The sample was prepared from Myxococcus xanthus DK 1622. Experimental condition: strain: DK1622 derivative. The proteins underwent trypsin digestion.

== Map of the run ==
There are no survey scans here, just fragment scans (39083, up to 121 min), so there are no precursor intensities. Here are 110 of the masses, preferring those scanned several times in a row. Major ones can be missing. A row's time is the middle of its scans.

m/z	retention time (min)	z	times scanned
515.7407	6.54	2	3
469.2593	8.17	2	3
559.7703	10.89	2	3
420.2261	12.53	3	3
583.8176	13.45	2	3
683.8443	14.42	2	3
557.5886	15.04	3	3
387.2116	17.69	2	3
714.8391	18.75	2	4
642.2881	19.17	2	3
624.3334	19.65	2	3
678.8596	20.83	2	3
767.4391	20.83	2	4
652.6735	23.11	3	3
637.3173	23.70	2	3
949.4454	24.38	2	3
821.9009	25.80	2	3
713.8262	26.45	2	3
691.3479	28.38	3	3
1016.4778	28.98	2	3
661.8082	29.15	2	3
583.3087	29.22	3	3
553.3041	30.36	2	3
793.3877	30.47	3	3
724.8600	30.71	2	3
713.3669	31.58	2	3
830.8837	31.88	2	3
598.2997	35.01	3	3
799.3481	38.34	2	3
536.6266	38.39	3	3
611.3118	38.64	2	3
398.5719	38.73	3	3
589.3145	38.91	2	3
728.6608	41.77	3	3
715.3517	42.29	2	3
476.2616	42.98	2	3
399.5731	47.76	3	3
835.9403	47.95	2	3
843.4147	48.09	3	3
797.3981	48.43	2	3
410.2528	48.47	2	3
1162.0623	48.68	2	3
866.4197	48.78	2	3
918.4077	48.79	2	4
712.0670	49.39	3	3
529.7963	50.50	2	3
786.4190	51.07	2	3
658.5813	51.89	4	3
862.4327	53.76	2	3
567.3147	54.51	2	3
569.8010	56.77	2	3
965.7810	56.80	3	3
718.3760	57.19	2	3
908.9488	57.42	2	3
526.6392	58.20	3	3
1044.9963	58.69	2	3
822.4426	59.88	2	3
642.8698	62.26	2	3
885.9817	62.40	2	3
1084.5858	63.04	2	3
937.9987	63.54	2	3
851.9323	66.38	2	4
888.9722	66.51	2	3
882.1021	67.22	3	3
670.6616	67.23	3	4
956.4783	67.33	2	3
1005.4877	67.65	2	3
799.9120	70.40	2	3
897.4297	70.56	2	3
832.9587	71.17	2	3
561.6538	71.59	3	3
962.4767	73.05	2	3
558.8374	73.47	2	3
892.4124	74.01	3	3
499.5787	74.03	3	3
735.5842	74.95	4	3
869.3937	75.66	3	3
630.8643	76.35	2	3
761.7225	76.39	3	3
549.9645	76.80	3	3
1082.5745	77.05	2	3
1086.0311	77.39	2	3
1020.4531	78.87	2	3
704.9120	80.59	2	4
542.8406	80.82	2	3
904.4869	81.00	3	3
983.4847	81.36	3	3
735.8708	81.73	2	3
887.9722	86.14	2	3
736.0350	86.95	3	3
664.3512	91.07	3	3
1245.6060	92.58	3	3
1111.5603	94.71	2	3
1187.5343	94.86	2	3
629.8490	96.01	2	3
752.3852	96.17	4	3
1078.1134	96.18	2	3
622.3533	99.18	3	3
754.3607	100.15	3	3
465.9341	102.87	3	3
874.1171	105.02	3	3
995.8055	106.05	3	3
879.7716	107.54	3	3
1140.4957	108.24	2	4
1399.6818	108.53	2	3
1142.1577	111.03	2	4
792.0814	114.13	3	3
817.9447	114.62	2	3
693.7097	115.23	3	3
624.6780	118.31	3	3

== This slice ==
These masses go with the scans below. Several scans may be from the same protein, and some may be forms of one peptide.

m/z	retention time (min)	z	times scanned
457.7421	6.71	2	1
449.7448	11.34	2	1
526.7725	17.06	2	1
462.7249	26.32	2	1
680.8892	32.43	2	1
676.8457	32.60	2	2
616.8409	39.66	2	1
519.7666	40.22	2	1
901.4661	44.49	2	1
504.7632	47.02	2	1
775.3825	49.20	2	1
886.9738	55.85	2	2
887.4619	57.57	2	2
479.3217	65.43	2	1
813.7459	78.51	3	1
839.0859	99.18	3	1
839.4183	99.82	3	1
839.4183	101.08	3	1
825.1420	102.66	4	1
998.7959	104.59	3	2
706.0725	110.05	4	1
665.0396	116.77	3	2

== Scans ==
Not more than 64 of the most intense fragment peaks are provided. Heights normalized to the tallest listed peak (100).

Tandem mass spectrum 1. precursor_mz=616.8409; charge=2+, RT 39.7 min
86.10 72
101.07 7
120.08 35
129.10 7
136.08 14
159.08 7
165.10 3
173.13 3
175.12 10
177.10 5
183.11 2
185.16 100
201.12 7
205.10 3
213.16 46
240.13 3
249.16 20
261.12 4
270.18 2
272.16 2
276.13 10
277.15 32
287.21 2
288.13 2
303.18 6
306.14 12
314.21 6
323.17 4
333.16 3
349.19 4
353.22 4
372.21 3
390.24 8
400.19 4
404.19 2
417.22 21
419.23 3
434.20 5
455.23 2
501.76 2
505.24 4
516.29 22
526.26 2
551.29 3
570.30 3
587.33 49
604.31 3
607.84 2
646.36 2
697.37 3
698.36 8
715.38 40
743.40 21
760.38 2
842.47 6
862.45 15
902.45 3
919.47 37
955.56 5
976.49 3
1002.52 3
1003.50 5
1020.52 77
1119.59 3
Candidates:
1. LVTGFQAVNQR (0.99)
Protein: 3-hydroxyacyl-CoA dehydrogenase (MXAN_5136, Q1D233)
Peak assignments:
- 175.12: y1
- 303.18: y2
- 417.22: y3
- 516.29: y4
- 587.33: y5
- 715.38: y6
- 862.45: y7
- 919.47: y8
- 1020.52: y9
- 1119.59: y10
- 213.16: b2
- 314.21: b3
- 646.36: b6
- 400.19: y3-NH3
- 570.30: y5-NH3
- 698.36: y6-NH3
- 902.45: y8-NH3
- 1002.52: y9-H2O
- 1003.50: y9-NH3
- 501.76: y9-H2O++
- 551.29: y10-H2O++
- 353.22: b4-H2O
- 185.16: a2
- 607.84: prec-H2O++
- 159.08: TG internal
- 173.13: VT-CO internal
- 177.10: GF-CO internal
- 183.11: VT-H2O internal
- 201.12: VT internal
- 205.10: GF internal
- 276.13: FQ internal
- 288.13: TGF-H2O internal
- 306.14: TGF internal
- 333.16: GFQ internal
- 404.19: GFQA internal
- 434.20: TGFQ internal
- 86.10: Imm-L/I
- 101.07: Imm-Q
- 120.08: Imm-F

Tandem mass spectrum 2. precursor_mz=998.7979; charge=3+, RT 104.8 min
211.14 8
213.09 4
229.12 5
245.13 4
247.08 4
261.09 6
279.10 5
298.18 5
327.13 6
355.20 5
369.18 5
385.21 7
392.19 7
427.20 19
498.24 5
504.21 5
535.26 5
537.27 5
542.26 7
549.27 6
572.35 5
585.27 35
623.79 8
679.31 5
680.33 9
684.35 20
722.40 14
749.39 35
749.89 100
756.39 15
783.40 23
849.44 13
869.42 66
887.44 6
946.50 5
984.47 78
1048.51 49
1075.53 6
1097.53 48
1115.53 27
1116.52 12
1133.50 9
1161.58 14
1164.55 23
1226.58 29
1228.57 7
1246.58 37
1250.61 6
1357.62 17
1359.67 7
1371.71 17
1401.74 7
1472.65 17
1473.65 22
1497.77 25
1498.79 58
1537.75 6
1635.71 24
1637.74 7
Candidates:
1. LPGTSGAATIDMMLYDMELN[Deamidated]GQVSAHDR (0.98)
Protein: 3-hydroxyacyl-CoA dehydrogenase (MXAN_5136, Q1D233)
Peak assignments:
- 427.20: y3
- 498.24: y4
- 585.27: y5
- 684.35: y6
- 869.42: y8
- 1097.53: y10
- 549.27: y10++
- 1226.58: y11
- 1357.62: y12
- 679.31: y12++
- 1472.65: y13
- 1635.71: y14
- 211.14: b2
- 756.39: b9
- 1115.53: b12
- 1246.58: b13
- 1359.67: b14
- 1637.74: b16
- 1228.57: b13-H2O
- 1473.65: y13 M+1

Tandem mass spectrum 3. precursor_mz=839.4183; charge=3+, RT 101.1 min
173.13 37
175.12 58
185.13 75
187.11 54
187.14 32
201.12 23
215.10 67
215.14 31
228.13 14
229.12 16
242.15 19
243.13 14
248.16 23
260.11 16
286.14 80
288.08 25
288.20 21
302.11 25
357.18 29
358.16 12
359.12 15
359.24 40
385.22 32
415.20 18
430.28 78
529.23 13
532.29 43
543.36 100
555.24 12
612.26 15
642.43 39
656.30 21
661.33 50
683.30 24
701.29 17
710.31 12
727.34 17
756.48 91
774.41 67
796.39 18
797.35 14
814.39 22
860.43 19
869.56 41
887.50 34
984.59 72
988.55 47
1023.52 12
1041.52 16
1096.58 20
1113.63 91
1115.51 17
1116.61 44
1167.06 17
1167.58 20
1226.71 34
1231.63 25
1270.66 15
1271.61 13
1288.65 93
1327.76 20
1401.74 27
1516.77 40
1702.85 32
Candidates:
1. IAGN[Deamidated]DGATLWDLGDGATLLEFHTK (0.90)
Protein: 3-hydroxyacyl-CoA dehydrogenase (MXAN_5136, Q1D233)
Peak assignments:
- 248.16: y2
- 385.22: y3
- 532.29: y4
- 661.33: y5
- 774.41: y6
- 887.50: y7
- 988.55: y8
- 1116.61: y10
- 1231.63: y11
- 1288.65: y12
- 1401.74: y13
- 1516.77: y14
- 1702.85: y15
- 185.13: b2
- 242.15: b3
- 357.18: b4
- 529.23: b6
- 814.39: b9
- 1115.51: b11
- 683.30: b8-H2O
- 796.39: b9-H2O
- 286.14: DLG internal
- 288.08: GN[Deamidated]D internal
- 359.12: AGN[Deamidated]D internal
- 415.20: LWD internal

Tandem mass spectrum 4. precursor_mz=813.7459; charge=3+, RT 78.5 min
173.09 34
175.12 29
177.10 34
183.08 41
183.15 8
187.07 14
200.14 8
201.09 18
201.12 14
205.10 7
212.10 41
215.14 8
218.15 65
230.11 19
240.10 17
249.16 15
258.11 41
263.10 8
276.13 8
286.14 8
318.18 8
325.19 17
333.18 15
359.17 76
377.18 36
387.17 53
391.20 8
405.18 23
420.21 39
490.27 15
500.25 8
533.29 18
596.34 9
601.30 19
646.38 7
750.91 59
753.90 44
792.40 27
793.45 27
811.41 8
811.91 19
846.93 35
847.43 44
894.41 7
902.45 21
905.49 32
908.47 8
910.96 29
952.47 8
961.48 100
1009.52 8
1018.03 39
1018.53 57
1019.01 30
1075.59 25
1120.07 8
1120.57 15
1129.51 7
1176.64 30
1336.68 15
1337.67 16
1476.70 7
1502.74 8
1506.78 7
Candidates:
1. EAGFLTQADGISANRDFLLSDAK (0.99)
Protein: 3-hydroxyacyl-CoA dehydrogenase (MXAN_5136, Q1D233)
Peak assignments:
- 218.15: y2
- 333.18: y3
- 420.21: y4
- 533.29: y5
- 646.38: y6
- 793.45: y7
- 908.47: y8
- 1336.68: y12
- 1506.78: y14
- 753.90: y14++
- 811.41: y15++
- 846.93: y16++
- 910.96: y17++
- 961.48: y18++
- 1018.03: y19++
- 1120.07: y21++
- 201.09: b2
- 258.11: b3
- 405.18: b4
- 200.14: y2-H2O
- 201.12: y2-NH3
- 902.45: y17-NH3++
- 952.47: y18-H2O++
- 1009.52: y19-NH3++
- 183.08: b2-H2O
- 240.10: b3-H2O
- 387.17: b4-H2O
- 500.25: b5-H2O
- 173.09: a2
- 230.11: a3
- 377.18: a4
- 177.10: GF-CO internal
- 187.07: AD internal
- 205.10: GF internal
- 215.14: LT internal
- 263.10: DF internal
- 276.13: AGF internal
- 286.14: DGI internal
- 318.18: GFL internal
- 490.27: FLTQ internal
- 847.43: y16++ M+1
- 1018.53: y19++ M+1
- 1120.57: y21++ M+1

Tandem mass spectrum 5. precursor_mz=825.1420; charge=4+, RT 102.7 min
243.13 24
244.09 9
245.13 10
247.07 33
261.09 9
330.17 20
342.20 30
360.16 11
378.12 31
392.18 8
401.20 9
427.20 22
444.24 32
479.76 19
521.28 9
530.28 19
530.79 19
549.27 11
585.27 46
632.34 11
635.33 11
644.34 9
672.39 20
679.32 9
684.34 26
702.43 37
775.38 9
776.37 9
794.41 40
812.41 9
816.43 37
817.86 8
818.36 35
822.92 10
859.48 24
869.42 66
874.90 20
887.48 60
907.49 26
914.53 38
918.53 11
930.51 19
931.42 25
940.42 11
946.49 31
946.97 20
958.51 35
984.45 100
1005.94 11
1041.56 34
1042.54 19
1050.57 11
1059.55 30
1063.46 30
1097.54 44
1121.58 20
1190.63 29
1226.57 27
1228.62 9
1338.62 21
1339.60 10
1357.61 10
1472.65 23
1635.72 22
Against scan 2, this peptide measures about 303.17 Da heavier. Shared peaks include that scan's y8, y10, y10++, y11, y12, y12++, y13 and y14. Shifted by that mass: scan 2's b9 to 1059.55 (b11 here).
Candidates:
1. FRLPGTSGAATIDMMLYDMELN[Deamidated]GQVSAHDR (0.99)
Protein: 3-hydroxyacyl-CoA dehydrogenase (MXAN_5136, Q1D233)
Peak assignments:
- 427.20: y3
- 585.27: y5
- 684.34: y6
- 812.41: y7
- 869.42: y8
- 984.45: y9
- 1097.54: y10
- 549.27: y10++
- 1226.57: y11
- 1357.61: y12
- 679.32: y12++
- 1472.65: y13
- 1635.72: y14
- 818.36: y14++
- 874.90: y15++
- 940.42: y16++
- 1005.94: y17++
- 1063.46: y18++
- 672.39: b6
- 816.43: b8
- 887.48: b9
- 444.24: b9++
- 958.51: b10
- 479.76: b10++
- 1059.55: b11
- 530.28: b11++
- 644.34: b13++
- 775.38: b15++
- 1339.60: y12-H2O
- 931.42: y16-H2O++
- 1041.56: b11-H2O
- 1042.54: b11-NH3
- 521.28: b11-H2O++
- 635.33: b13-H2O++
- 822.92: b16-H2O++
- 859.48: a9
- 243.13: EL internal
- 245.13: ML internal
- 247.07: DM internal
- 261.09: ME internal
- 330.17: TID internal
- 360.16: IDM internal
- 378.12: DMM internal
- 392.18: LYD internal
- 530.79: b11++ M+1

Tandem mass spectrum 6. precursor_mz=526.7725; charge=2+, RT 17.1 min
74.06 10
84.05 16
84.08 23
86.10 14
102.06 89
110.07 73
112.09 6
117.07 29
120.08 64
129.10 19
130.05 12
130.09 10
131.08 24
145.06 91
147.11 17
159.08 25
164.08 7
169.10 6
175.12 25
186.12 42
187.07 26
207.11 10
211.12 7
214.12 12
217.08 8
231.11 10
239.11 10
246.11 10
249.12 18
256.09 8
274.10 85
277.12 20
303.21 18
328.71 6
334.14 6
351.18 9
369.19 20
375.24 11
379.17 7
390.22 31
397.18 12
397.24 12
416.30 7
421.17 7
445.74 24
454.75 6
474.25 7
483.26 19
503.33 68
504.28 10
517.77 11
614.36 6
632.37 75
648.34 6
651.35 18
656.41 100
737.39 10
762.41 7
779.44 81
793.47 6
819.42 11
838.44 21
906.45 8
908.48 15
Candidates:
1. SGEFESIRK (0.99)
Protein: 3-hydroxyacyl-CoA dehydrogenase (MXAN_5136, Q1D233)
Peak assignments:
- 147.11: y1
- 303.21: y2
- 416.30: y3
- 503.33: y4
- 632.37: y5
- 779.44: y6
- 390.22: y6++
- 908.48: y7
- 454.75: y7++
- 483.26: y8++
- 145.06: b2
- 274.10: b3
- 421.17: b4
- 129.10: y1-H2O
- 130.09: y1-NH3
- 614.36: y5-H2O
- 762.41: y6-NH3
- 445.74: y7-H2O++
- 474.25: y8-H2O++
- 256.09: b3-H2O
- 117.07: a2
- 246.11: a3
- 517.77: prec-H2O++
- 159.08: GE-CO internal
- 187.07: GE internal
- 217.08: ES internal
- 249.12: EF-CO internal
- 277.12: EF internal
- 334.14: GEF internal
- 84.05: Imm-E-H2O
- 84.08: Imm-K-NH3
- 86.10: Imm-L/I
- 102.06: Imm-E
- 112.09: Imm-R-NH3
- 120.08: Imm-F

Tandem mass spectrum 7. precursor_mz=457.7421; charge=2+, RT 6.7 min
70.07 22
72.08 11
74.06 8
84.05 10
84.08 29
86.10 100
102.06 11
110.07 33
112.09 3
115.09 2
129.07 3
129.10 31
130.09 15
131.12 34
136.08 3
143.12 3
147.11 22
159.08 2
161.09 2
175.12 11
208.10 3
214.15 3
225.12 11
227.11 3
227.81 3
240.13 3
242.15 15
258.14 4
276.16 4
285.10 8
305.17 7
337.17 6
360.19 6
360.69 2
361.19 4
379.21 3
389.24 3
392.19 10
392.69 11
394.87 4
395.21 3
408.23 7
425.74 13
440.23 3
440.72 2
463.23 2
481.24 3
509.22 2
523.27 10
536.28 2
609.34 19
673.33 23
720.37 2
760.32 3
Candidates:
1. LQHM[Oxidation]IEK (0.99)
Protein: 3-hydroxyacyl-CoA dehydrogenase (MXAN_5136, Q1D233)
Peak assignments:
- 147.11: y1
- 276.16: y2
- 389.24: y3
- 536.28: y4
- 673.33: y5
- 337.17: y5++
- 242.15: b2
- 379.21: b3
- 129.10: y1-H2O
- 130.09: y1-NH3
- 258.14: y2-H2O
- 609.34: y5-CH4SO
- 305.17: y5-CH4SO++
- 392.19: y6-H2O++
- 392.69: y6-NH3++
- 225.12: b2-NH3
- 509.22: b4-NH3
- 214.15: a2
- 425.74: prec-CH4SO++
- 285.10: HM[Oxidation] internal
- 84.05: Imm-E-H2O
- 84.08: Imm-K-NH3
- 86.10: Imm-L/I
- 102.06: Imm-E
- 110.07: Imm-H

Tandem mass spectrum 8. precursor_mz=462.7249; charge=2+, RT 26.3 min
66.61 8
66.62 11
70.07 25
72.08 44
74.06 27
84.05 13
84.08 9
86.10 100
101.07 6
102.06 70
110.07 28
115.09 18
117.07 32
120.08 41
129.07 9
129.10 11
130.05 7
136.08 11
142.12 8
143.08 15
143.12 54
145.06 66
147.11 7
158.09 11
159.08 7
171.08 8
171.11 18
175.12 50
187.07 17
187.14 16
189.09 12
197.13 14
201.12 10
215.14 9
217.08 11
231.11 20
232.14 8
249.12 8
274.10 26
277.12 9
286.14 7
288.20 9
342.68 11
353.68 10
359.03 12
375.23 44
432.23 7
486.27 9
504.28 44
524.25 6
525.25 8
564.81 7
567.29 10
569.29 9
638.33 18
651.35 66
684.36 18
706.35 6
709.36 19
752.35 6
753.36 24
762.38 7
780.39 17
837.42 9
Relative to scan 6, the neutral mass is about 128.10 Da lighter. Shared peaks include scan 6's b2 and b3. Moved by the same mass: scan 6's y2 to 175.12 (y1 here), y3 to 288.20 (y2 here), y4 to 375.23 (y3 here), y5 to 504.28 (y4 here), y6 to 651.35 (y5 here).
Candidates:
1. SGEFESIR (0.99)
Protein: 3-hydroxyacyl-CoA dehydrogenase (MXAN_5136, Q1D233)
Peak assignments:
- 175.12: y1
- 288.20: y2
- 375.23: y3
- 504.28: y4
- 651.35: y5
- 780.39: y6
- 837.42: y7
- 145.06: b2
- 274.10: b3
- 158.09: y1-NH3
- 486.27: y4-H2O
- 762.38: y6-H2O
- 117.07: a2
- 159.08: GE-CO internal
- 187.07: GE internal
- 189.09: ES-CO internal
- 201.12: SI internal
- 217.08: ES internal
- 249.12: EF-CO internal
- 277.12: EF internal
- 84.05: Imm-E-H2O
- 86.10: Imm-L/I
- 102.06: Imm-E
- 120.08: Imm-F

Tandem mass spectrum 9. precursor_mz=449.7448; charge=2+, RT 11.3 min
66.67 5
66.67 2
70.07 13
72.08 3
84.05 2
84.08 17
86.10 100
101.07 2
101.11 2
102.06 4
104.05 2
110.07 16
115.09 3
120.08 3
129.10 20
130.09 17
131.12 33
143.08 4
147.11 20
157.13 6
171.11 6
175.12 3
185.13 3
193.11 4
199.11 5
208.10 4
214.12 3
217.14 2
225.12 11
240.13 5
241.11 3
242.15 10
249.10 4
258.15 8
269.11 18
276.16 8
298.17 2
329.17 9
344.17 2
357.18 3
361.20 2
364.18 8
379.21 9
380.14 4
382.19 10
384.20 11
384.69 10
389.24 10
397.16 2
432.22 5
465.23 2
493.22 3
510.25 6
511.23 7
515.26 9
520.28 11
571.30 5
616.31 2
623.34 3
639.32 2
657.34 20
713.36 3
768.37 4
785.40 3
Against scan 7, this peptide measures about 15.99 Da lighter. Shared peaks include scan 7's b2, b3, y1, y2 and y3. Moved by the same mass, divided by the ion's charge: scan 7's y4 to 520.28, y5 to 657.34, y5++ to 329.17.
Candidates:
1. LQHMIEK (0.99)
Protein: 3-hydroxyacyl-CoA dehydrogenase (MXAN_5136, Q1D233)
Peak assignments:
- 147.11: y1
- 276.16: y2
- 389.24: y3
- 520.28: y4
- 657.34: y5
- 329.17: y5++
- 785.40: y6
- 242.15: b2
- 379.21: b3
- 510.25: b4
- 623.34: b5
- 129.10: y1-H2O
- 130.09: y1-NH3
- 258.15: y2-H2O
- 768.37: y6-NH3
- 384.20: y6-H2O++
- 384.69: y6-NH3++
- 225.12: b2-NH3
- 361.20: b3-H2O
- 493.22: b4-NH3
- 241.11: HM-CO internal
- 269.11: HM internal
- 382.19: HMI internal
- 397.16: QHM internal
- 511.23: HMIE internal
- 84.05: Imm-E-H2O
- 84.08: Imm-K-NH3
- 86.10: Imm-L/I
- 101.07: Imm-Q
- 101.11: Imm-K
- 102.06: Imm-E
- 104.05: Imm-M
- 110.07: Imm-H

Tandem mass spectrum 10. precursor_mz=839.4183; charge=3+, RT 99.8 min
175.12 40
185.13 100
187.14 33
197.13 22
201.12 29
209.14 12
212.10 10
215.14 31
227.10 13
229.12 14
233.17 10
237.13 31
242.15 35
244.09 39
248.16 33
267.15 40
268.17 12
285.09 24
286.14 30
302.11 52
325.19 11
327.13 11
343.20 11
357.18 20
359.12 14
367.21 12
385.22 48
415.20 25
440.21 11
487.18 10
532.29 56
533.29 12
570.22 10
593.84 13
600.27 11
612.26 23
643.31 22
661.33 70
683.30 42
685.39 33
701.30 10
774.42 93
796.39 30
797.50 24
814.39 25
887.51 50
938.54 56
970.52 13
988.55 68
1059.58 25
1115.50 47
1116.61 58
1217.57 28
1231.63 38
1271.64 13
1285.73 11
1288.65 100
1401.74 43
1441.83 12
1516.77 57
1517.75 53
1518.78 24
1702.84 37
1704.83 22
Same precursor as scan 3. Shared peaks include scan 3's y7, y8, y10, y11, y12, y13, y14 and y15.
Candidates:
1. IAGN[Deamidated]DGATLWDLGDGATLLEFHTK (0.98)
Protein: 3-hydroxyacyl-CoA dehydrogenase (MXAN_5136, Q1D233)
Peak assignments:
- 248.16: y2
- 385.22: y3
- 532.29: y4
- 661.33: y5
- 774.42: y6
- 887.51: y7
- 988.55: y8
- 1059.58: y9
- 1116.61: y10
- 1231.63: y11
- 1288.65: y12
- 1401.74: y13
- 1516.77: y14
- 1702.84: y15
- 185.13: b2
- 242.15: b3
- 357.18: b4
- 600.27: b7
- 701.30: b8
- 814.39: b9
- 1115.50: b11
- 367.21: y3-H2O
- 643.31: y5-H2O
- 1271.64: y12-NH3
- 683.30: b8-H2O
- 796.39: b9-H2O
- 187.14: TL-CO internal
- 197.13: TL-H2O internal
- 201.12: DL-CO internal
- 215.14: TL internal
- 229.12: DL internal
- 244.09: AGN[Deamidated] internal
- 286.14: DLG internal
- 302.11: WD internal
- 343.20: GATL internal
- 359.12: AGN[Deamidated]D internal
- 415.20: LWD internal

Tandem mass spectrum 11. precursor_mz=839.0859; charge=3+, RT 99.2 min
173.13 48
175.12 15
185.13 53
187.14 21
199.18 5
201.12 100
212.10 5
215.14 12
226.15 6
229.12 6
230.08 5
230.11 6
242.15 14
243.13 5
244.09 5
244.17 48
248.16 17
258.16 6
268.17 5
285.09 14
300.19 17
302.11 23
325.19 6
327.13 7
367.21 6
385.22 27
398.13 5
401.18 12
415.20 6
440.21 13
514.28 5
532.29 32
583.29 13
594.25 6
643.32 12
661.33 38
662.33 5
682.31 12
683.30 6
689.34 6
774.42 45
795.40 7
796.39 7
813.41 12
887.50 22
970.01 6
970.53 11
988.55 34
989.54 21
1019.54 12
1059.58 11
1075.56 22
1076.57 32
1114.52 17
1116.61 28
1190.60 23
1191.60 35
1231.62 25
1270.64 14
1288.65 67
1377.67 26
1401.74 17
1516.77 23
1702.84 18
Compared with scan 3, this peptide measures about 1.00 Da lighter. The peaks in common include scan 3's y7, y8, y10, y11, y12, y13, y14 and y15. Shifted by that mass: that scan's b9 to 813.41, b11 to 1114.52.
Candidates:
1. IAGNDGATLWDLGDGATLLEFHTK (0.99)
Protein: 3-hydroxyacyl-CoA dehydrogenase (MXAN_5136, Q1D233)
Peak assignments:
- 248.16: y2
- 385.22: y3
- 532.29: y4
- 661.33: y5
- 774.42: y6
- 887.50: y7
- 988.55: y8
- 1059.58: y9
- 1116.61: y10
- 1231.62: y11
- 1288.65: y12
- 1401.74: y13
- 1516.77: y14
- 1702.84: y15
- 185.13: b2
- 242.15: b3
- 813.41: b9
- 1114.52: b11
- 367.21: y3-H2O
- 514.28: y4-H2O
- 643.32: y5-H2O
- 970.53: y8-H2O
- 1270.64: y12-H2O
- 682.31: b8-H2O
- 683.30: b8-NH3
- 795.40: b9-H2O
- 796.39: b9-NH3
- 187.14: TL-CO internal
- 201.12: DL-CO internal
- 212.10: GAT-H2O internal
- 215.14: TL internal
- 229.12: DL internal
- 230.08: ND internal
- 230.11: GAT internal
- 243.13: LE internal
- 244.09: DGA internal
- 302.11: WD internal
- 415.20: LWD internal

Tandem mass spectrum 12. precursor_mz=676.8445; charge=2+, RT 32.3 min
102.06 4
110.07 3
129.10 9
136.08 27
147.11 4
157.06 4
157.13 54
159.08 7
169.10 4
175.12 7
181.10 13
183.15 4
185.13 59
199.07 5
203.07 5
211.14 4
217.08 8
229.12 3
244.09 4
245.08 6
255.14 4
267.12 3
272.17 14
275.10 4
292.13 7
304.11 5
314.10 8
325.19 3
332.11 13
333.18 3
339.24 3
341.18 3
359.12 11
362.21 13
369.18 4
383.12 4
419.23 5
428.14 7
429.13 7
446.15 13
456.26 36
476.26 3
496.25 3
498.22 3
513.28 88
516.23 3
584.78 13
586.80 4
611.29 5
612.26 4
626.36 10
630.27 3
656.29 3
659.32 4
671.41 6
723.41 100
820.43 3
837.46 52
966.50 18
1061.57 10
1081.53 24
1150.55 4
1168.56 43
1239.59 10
Candidates:
1. YQGGEFPLKADK (0.90)
Protein: FHA domain protein (MXAN_2001, Q1DAT7)
Peak assignments:
- 147.11: y1
- 333.18: y3
- 671.41: y6
- 1061.57: y10
- 292.13: b2
- 129.10: y1-H2O
- 586.80: y11-NH3++
- 275.10: b2-NH3
- 102.06: Imm-E
- 136.08: Imm-Y

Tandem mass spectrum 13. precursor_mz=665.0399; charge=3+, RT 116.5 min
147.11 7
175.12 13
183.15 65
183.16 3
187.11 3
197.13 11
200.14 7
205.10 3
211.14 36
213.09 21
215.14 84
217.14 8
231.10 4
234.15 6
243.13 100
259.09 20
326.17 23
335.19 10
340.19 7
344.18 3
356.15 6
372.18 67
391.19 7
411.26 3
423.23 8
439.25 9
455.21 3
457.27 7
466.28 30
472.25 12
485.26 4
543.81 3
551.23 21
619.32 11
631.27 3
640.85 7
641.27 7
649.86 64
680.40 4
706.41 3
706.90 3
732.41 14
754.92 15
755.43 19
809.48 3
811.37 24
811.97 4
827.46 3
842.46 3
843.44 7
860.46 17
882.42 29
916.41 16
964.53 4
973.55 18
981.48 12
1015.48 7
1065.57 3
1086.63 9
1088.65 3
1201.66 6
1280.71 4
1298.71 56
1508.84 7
Candidates:
1. IEEIPLPDLLQLFHTSK (0.99)
Protein: FHA domain protein (MXAN_2001, Q1DAT7)
Peak assignments:
- 147.11: y1
- 234.15: y2
- 335.19: y3
- 472.25: y4
- 619.32: y5
- 732.41: y6
- 860.46: y7
- 973.55: y8
- 1086.63: y9
- 1201.66: y10
- 1298.71: y11
- 649.86: y11++
- 706.41: y12++
- 1508.84: y13
- 754.92: y13++
- 243.13: b2
- 372.18: b3
- 485.26: b4
- 842.46: y7-H2O
- 843.44: y7-NH3
- 1280.71: y11-H2O
- 640.85: y11-H2O++
- 215.14: a2
- 344.18: a3
- 457.27: a4
- 183.15: IP-CO internal
- 211.14: IP internal
- 213.09: PD internal
- 231.10: EE-CO internal
- 259.09: EE internal
- 326.17: LPD internal
- 340.19: EIP internal
- 423.23: PLPD internal
- 439.25: LPDL internal
- 680.40: PDLLQL internal
- 706.90: y12++ M+1
- 755.43: y13++ M+1

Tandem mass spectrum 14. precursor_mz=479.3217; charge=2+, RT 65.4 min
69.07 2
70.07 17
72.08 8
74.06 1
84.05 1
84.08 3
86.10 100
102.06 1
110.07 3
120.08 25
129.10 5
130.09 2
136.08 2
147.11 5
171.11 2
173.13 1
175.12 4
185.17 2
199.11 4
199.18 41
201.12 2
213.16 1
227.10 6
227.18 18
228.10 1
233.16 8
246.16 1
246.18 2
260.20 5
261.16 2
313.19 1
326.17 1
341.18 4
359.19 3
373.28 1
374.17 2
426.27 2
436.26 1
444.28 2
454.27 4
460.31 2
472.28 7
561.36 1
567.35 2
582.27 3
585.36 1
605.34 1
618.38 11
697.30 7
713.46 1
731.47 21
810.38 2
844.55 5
Candidates:
1. ILIGTSILK (0.99)
Protein: FHA domain protein (MXAN_2001, Q1DAT7)
Peak assignments:
- 147.11: y1
- 260.20: y2
- 373.28: y3
- 460.31: y4
- 561.36: y5
- 618.38: y6
- 731.47: y7
- 844.55: y8
- 227.18: b2
- 585.36: b6
- 129.10: y1-H2O
- 130.09: y1-NH3
- 713.46: y7-H2O
- 567.35: b6-H2O
- 199.18: a2
- 171.11: IG internal
- 173.13: SI-CO internal
- 201.12: SI internal
- 359.19: IGTS internal
- 74.06: Imm-T
- 84.08: Imm-K-NH3
- 86.10: Imm-L/I

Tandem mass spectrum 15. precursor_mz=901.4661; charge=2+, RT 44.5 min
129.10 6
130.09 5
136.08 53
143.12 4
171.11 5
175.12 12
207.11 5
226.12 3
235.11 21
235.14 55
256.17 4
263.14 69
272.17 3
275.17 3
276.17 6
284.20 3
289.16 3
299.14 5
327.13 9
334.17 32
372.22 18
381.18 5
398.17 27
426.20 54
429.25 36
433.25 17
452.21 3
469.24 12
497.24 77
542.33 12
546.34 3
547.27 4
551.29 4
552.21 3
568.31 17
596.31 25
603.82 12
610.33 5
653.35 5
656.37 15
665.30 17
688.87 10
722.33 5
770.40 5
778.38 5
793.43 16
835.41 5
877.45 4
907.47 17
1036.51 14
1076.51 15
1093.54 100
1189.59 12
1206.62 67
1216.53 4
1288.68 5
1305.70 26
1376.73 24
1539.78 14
Candidates:
1. VYYAVIGENHNLGPQK (0.99)
Protein: FHA domain protein (MXAN_2001, Q1DAT7)
Peak assignments:
- 275.17: y2
- 372.22: y3
- 429.25: y4
- 542.33: y5
- 656.37: y6
- 793.43: y7
- 907.47: y8
- 1036.51: y9
- 1093.54: y10
- 547.27: y10++
- 1206.62: y11
- 603.82: y11++
- 1305.70: y12
- 653.35: y12++
- 1376.73: y13
- 688.87: y13++
- 1539.78: y14
- 770.40: y14++
- 263.14: b2
- 426.20: b3
- 497.24: b4
- 596.31: b5
- 129.10: y1-H2O
- 130.09: y1-NH3
- 1076.51: y10-NH3
- 1189.59: y11-NH3
- 877.45: b8-H2O
- 235.14: a2
- 469.24: a4
- 568.31: a5
- 143.12: AV-CO internal
- 171.11: AV internal
- 207.11: YA-CO internal
- 226.12: PQ internal
- 235.11: YA internal
- 284.20: AVI internal
- 299.14: YY-CO internal
- 327.13: YY internal
- 334.17: YAV internal
- 398.17: YYA internal
- 136.08: Imm-Y

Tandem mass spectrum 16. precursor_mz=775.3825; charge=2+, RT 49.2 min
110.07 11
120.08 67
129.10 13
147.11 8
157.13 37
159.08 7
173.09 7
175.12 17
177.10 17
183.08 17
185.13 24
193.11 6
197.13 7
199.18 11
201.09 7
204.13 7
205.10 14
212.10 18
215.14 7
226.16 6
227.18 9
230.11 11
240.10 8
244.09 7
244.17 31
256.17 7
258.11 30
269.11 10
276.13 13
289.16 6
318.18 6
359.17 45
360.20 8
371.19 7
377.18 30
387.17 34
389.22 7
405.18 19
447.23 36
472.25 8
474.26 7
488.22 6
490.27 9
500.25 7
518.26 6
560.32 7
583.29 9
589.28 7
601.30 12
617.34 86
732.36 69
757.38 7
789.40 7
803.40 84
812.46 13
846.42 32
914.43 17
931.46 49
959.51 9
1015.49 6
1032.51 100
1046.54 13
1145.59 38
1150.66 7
Relative to scan 4, the neutral mass is about 889.47 Da lighter. Shared peaks include scan 4's b2, b3 and b4.
Candidates:
1. EAGFLTQADGISANR (0.99)
Protein: 3-hydroxyacyl-CoA dehydrogenase (MXAN_5136, Q1D233)
Peak assignments:
- 175.12: y1
- 289.16: y2
- 360.20: y3
- 447.23: y4
- 560.32: y5
- 617.34: y6
- 732.36: y7
- 803.40: y8
- 931.46: y9
- 1032.51: y10
- 1145.59: y11
- 201.09: b2
- 258.11: b3
- 405.18: b4
- 518.26: b5
- 914.43: y9-NH3
- 1015.49: y10-NH3
- 183.08: b2-H2O
- 240.10: b3-H2O
- 387.17: b4-H2O
- 500.25: b5-H2O
- 601.30: b6-H2O
- 173.09: a2
- 230.11: a3
- 377.18: a4
- 490.27: a5
- 159.08: SA internal
- 177.10: GF-CO internal
- 197.13: LT-H2O internal
- 205.10: GF internal
- 215.14: LT internal
- 244.09: ADG internal
- 276.13: AGF internal
- 318.18: GFL internal
- 389.22: AGFL internal
- 120.08: Imm-F
Likely also present: AIADTTTTSADQTSLGSLDTEPK [z=3] - y1 147.11, b2 185.13, y2 244.17, b3 256.17, b4 371.19, y4 474.26, y5 589.28, y7 789.40, y8 846.42, y9 959.51

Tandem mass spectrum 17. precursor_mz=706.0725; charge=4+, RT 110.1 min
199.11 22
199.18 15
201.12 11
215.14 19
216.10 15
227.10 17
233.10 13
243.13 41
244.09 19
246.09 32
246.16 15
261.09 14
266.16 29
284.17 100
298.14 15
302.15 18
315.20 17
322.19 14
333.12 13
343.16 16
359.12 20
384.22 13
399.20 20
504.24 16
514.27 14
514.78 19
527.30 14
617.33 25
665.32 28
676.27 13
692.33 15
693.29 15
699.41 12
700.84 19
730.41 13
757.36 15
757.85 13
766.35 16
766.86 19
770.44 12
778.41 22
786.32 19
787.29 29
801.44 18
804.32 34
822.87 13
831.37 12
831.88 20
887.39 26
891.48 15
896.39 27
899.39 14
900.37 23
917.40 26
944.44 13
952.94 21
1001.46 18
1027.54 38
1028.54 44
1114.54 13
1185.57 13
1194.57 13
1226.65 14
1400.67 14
Candidates:
1. MNSIDDQIIEMMNTALDETEKN[Deamidated]HK (0.99)
Protein: 3-hydroxyacyl-CoA dehydrogenase (MXAN_5136, Q1D233)
Peak assignments:
- 284.17: y2
- 399.20: y3
- 527.30: y4
- 1001.46: y8
- 1114.54: y9
- 1185.57: y10
- 1400.67: y12
- 700.84: y12++
- 766.35: y13++
- 831.88: y14++
- 896.39: y15++
- 952.94: y16++
- 246.09: b2
- 333.12: b3
- 676.27: b6
- 804.32: b7
- 917.40: b8
- 266.16: y2-H2O
- 692.33: y12-NH3++
- 757.85: y13-NH3++
- 822.87: y14-H2O++
- 887.39: y15-H2O++
- 944.44: y16-NH3++
- 786.32: b7-H2O
- 787.29: b7-NH3
- 899.39: b8-H2O
- 900.37: b8-NH3
- 201.12: SI internal
- 215.14: IE-CO internal
- 216.10: NT internal
- 233.10: EM-CO internal
- 243.13: IE internal
- 244.09: DQ internal
- 261.09: EM internal
- 359.12: DDQ internal
- 766.86: y13++ M+1

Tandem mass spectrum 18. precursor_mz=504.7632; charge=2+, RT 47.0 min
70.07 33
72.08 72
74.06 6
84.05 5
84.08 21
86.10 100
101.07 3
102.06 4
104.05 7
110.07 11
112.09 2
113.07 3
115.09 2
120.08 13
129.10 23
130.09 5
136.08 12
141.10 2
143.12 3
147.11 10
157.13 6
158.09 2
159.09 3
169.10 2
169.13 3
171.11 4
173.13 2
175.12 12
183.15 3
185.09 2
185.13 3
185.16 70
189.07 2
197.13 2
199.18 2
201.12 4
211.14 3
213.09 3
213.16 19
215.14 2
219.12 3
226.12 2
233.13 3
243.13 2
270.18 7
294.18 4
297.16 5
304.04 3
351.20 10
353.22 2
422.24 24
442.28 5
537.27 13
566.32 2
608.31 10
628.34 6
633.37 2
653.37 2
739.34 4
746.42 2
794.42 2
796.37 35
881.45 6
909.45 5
Candidates:
1. VLGMADAGFK (0.99)
Protein: 3-hydroxyacyl-CoA dehydrogenase (MXAN_5136, Q1D233)
Peak assignments:
- 147.11: y1
- 294.18: y2
- 351.20: y3
- 422.24: y4
- 537.27: y5
- 608.31: y6
- 739.34: y7
- 796.37: y8
- 909.45: y9
- 213.16: b2
- 270.18: b3
- 129.10: y1-H2O
- 130.09: y1-NH3
- 185.16: a2
- 143.12: LG-CO internal
- 171.11: LG internal
- 189.07: GM internal
- 72.08: Imm-V
- 84.08: Imm-K-NH3
- 86.10: Imm-L/I
- 104.05: Imm-M
- 120.08: Imm-F

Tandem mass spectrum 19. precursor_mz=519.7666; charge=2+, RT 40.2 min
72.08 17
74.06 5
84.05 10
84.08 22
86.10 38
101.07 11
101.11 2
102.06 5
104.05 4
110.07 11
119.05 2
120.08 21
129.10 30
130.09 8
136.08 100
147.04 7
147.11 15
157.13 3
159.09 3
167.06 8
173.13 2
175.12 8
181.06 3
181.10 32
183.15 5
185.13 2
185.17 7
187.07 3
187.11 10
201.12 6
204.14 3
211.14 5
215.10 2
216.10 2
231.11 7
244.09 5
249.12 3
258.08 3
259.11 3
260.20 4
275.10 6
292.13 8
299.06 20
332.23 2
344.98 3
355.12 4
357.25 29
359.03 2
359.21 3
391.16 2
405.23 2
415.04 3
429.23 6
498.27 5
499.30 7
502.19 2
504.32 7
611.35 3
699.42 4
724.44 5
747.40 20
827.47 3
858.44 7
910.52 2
Relative to scan 12, the neutral mass is about 314.16 Da lighter. Recurring here: scan 12's b2 and y1. Shifted by that mass: that scan's y6 to 357.25 (y3 here), y10 to 747.40 (y7 here).
Candidates:
1. YQGGEFPLK (0.99)
Protein: FHA domain protein (MXAN_2001, Q1DAT7)
Peak assignments:
- 147.11: y1
- 260.20: y2
- 357.25: y3
- 504.32: y4
- 747.40: y7
- 292.13: b2
- 129.10: y1-H2O
- 130.09: y1-NH3
- 858.44: y8-NH3
- 429.23: y8-H2O++
- 275.10: b2-NH3
- 183.15: PL-CO internal
- 187.07: GE internal
- 211.14: PL internal
- 244.09: GGE internal
- 391.16: GGEF internal
- 84.05: Imm-E-H2O
- 84.08: Imm-K-NH3
- 86.10: Imm-L/I
- 101.07: Imm-Q
- 101.11: Imm-K
- 102.06: Imm-E
- 120.08: Imm-F
- 136.08: Imm-Y

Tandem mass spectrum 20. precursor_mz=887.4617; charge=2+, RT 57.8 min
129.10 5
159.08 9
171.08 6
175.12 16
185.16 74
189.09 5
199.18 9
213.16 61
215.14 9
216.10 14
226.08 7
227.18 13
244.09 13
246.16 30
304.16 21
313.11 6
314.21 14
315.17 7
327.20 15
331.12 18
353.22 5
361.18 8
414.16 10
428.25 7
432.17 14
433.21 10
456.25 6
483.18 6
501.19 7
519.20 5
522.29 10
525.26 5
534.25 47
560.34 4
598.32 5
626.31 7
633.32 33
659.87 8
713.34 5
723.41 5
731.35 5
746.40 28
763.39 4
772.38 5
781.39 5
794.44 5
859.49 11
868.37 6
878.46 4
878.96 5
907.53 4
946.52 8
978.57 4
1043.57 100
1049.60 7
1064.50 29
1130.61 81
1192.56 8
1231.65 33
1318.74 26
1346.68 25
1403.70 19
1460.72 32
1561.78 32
Candidates:
1. VLTGGN[Deamidated]TSPSLLVTEER (0.99)
Protein: 3-hydroxyacyl-CoA dehydrogenase (MXAN_5136, Q1D233)
Peak assignments:
- 175.12: y1
- 304.16: y2
- 433.21: y3
- 534.25: y4
- 633.32: y5
- 746.40: y6
- 859.49: y7
- 946.52: y8
- 1043.57: y9
- 522.29: y9++
- 1130.61: y10
- 1231.65: y11
- 1346.68: y12
- 1403.70: y13
- 1460.72: y14
- 1561.78: y15
- 781.39: y15++
- 213.16: b2
- 314.21: b3
- 428.25: b5
- 731.35: b8
- 772.38: y15-H2O++
- 353.22: b4-H2O
- 525.26: b6-H2O
- 626.31: b7-H2O
- 713.34: b8-H2O
- 185.16: a2
- 878.46: prec-H2O++
- 878.96: prec-NH3++
- 159.08: TG internal
- 171.08: TS-H2O internal
- 189.09: TS internal
- 199.18: LL-CO internal
- 215.14: LT internal
- 216.10: TGG internal
- 227.18: LL internal
- 331.12: TGGN[Deamidated] internal

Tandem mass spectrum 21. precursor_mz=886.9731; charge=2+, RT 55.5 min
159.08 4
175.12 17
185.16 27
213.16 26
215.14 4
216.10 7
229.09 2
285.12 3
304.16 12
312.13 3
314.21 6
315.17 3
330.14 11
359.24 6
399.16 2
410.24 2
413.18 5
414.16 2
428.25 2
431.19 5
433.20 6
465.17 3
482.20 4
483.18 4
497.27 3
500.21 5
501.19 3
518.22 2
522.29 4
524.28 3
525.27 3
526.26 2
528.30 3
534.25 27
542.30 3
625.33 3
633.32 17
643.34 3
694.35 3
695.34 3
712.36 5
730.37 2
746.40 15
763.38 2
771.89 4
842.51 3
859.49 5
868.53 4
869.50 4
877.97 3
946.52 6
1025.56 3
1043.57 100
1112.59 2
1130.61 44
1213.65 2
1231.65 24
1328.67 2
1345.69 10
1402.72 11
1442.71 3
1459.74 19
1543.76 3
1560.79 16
Relative to scan 20, the neutral mass is about 0.98 Da lighter. The peaks in common include that scan's y5, y6, y7, y8, y9, y9++, y10 and y11. Moved by the same mass: scan 20's b8 to 730.37, y12 to 1345.69, y13 to 1402.72, y14 to 1459.74, y15 to 1560.79.
Candidates:
1. VLTGGNTSPSLLVTEER (0.99)
Protein: 3-hydroxyacyl-CoA dehydrogenase (MXAN_5136, Q1D233)
Peak assignments:
- 175.12: y1
- 304.16: y2
- 433.20: y3
- 534.25: y4
- 633.32: y5
- 746.40: y6
- 859.49: y7
- 946.52: y8
- 1043.57: y9
- 522.29: y9++
- 1130.61: y10
- 1231.65: y11
- 1345.69: y12
- 1402.72: y13
- 1459.74: y14
- 1560.79: y15
- 213.16: b2
- 314.21: b3
- 428.25: b5
- 542.30: b6
- 643.34: b7
- 730.37: b8
- 1025.56: y9-H2O
- 1112.59: y10-H2O
- 1213.65: y11-H2O
- 1328.67: y12-NH3
- 1442.71: y14-NH3
- 1543.76: y15-NH3
- 771.89: y15-H2O++
- 410.24: b5-H2O
- 524.28: b6-H2O
- 525.27: b6-NH3
- 625.33: b7-H2O
- 712.36: b8-H2O
- 185.16: a2
- 877.97: prec-H2O++
- 159.08: TG internal
- 215.14: LT internal
- 216.10: NT internal
- 229.09: GGN internal
- 330.14: TGGN internal

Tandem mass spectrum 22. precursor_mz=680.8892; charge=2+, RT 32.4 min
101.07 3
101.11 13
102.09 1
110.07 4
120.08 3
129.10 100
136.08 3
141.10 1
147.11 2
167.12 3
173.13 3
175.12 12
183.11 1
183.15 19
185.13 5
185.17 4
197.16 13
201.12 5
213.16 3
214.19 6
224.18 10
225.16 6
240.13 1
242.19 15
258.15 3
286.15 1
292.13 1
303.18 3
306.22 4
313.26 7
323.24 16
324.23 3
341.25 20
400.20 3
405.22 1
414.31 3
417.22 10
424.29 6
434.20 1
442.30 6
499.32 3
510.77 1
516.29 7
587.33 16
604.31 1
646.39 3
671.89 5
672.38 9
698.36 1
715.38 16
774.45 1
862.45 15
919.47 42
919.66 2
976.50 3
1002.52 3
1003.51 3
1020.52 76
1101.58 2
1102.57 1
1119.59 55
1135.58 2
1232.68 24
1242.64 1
Relative to scan 1, the neutral mass is about 128.10 Da heavier. The peaks in common include scan 1's y3, y4, y5, y6, y7, y8, y9 and y10. Moved by the same mass: that scan's b2 to 341.25 (b3 here), b3 to 442.30 (b4 here), b6 to 774.45 (b7 here).
Candidates:
1. KLVTGFQAVNQR (0.99)
Protein: 3-hydroxyacyl-CoA dehydrogenase (MXAN_5136, Q1D233)
Peak assignments:
- 175.12: y1
- 303.18: y2
- 417.22: y3
- 516.29: y4
- 587.33: y5
- 715.38: y6
- 862.45: y7
- 919.47: y8
- 1020.52: y9
- 510.77: y9++
- 1119.59: y10
- 1232.68: y11
- 242.19: b2
- 341.25: b3
- 442.30: b4
- 499.32: b5
- 646.39: b6
- 774.45: b7
- 286.15: y2-NH3
- 400.20: y3-NH3
- 698.36: y6-NH3
- 1002.52: y9-H2O
- 1101.58: y10-H2O
- 1102.57: y10-NH3
- 224.18: b2-H2O
- 225.16: b2-NH3
- 323.24: b3-H2O
- 324.23: b3-NH3
- 424.29: b4-H2O
- 101.11: a1
- 214.19: a2
- 313.26: a3
- 414.31: a4
- 671.89: prec-H2O++
- 672.38: prec-NH3++
- 173.13: VT-CO internal
- 183.11: VT-H2O internal
- 185.17: LV-CO internal
- 201.12: VT internal
- 213.16: LV internal
- 240.13: VTG-H2O internal
- 258.15: VTG internal
- 405.22: VTGF internal
- 434.20: TGFQ internal
- 101.07: Imm-Q
- 120.08: Imm-F

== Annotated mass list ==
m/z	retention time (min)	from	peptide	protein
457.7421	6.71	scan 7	LQHM[Oxidation]IEK	3-hydroxyacyl-CoA dehydrogenase (Q1D233)
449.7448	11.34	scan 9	LQHMIEK	3-hydroxyacyl-CoA dehydrogenase (Q1D233)
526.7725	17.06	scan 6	SGEFESIRK	3-hydroxyacyl-CoA dehydrogenase (Q1D233)
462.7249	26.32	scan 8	SGEFESIR	3-hydroxyacyl-CoA dehydrogenase (Q1D233)
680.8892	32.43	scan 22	KLVTGFQAVNQR	3-hydroxyacyl-CoA dehydrogenase (Q1D233)
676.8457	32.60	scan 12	YQGGEFPLKADK	FHA domain protein (Q1DAT7)
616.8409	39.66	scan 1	LVTGFQAVNQR	3-hydroxyacyl-CoA dehydrogenase (Q1D233)
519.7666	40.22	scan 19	YQGGEFPLK	FHA domain protein (Q1DAT7)
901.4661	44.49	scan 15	VYYAVIGENHNLGPQK	FHA domain protein (Q1DAT7)
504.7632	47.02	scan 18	VLGMADAGFK	3-hydroxyacyl-CoA dehydrogenase (Q1D233)
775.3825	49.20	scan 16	EAGFLTQADGISANR	3-hydroxyacyl-CoA dehydrogenase (Q1D233)
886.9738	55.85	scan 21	VLTGGNTSPSLLVTEER	3-hydroxyacyl-CoA dehydrogenase (Q1D233)
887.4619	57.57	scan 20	VLTGGN[Deamidated]TSPSLLVTEER	3-hydroxyacyl-CoA dehydrogenase (Q1D233)
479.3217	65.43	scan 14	ILIGTSILK	FHA domain protein (Q1DAT7)
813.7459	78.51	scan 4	EAGFLTQADGISANRDFLLSDAK	3-hydroxyacyl-CoA dehydrogenase (Q1D233)
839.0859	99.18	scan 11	IAGNDGATLWDLGDGATLLEFHTK	3-hydroxyacyl-CoA dehydrogenase (Q1D233)
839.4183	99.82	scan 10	IAGN[Deamidated]DGATLWDLGDGATLLEFHTK	3-hydroxyacyl-CoA dehydrogenase (Q1D233)
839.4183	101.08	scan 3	IAGN[Deamidated]DGATLWDLGDGATLLEFHTK	3-hydroxyacyl-CoA dehydrogenase (Q1D233)
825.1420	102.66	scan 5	FRLPGTSGAATIDMMLYDMELN[Deamidated]GQVSAHDR	3-hydroxyacyl-CoA dehydrogenase (Q1D233)
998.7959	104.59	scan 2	LPGTSGAATIDMMLYDMELN[Deamidated]GQVSAHDR	3-hydroxyacyl-CoA dehydrogenase (Q1D233)
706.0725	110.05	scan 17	MNSIDDQIIEMMNTALDETEKN[Deamidated]HK	3-hydroxyacyl-CoA dehydrogenase (Q1D233)
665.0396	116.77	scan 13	IEEIPLPDLLQLFHTSK	FHA domain protein (Q1DAT7)

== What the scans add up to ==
- Scans 1, 2, 3, 4, 5, 6, 7, 8, 9, 10, 11, 16, 17, 18, 20, 21 and 22: 13 peptides of 3-hydroxyacyl-CoA dehydrogenase (MXAN_5136, Q1D233). These scans cover residues 473-520, 546-565, 663-685, 688-697, 704-733, 742-758 and 780-786 of its 792 residues.
- Scans 12, 13, 14, 15 and 19: 5 peptides of FHA domain protein (MXAN_2001, Q1DAT7). These scans cover residues 16-27, 89-97, 139-155 and 178-193 of its 312 residues.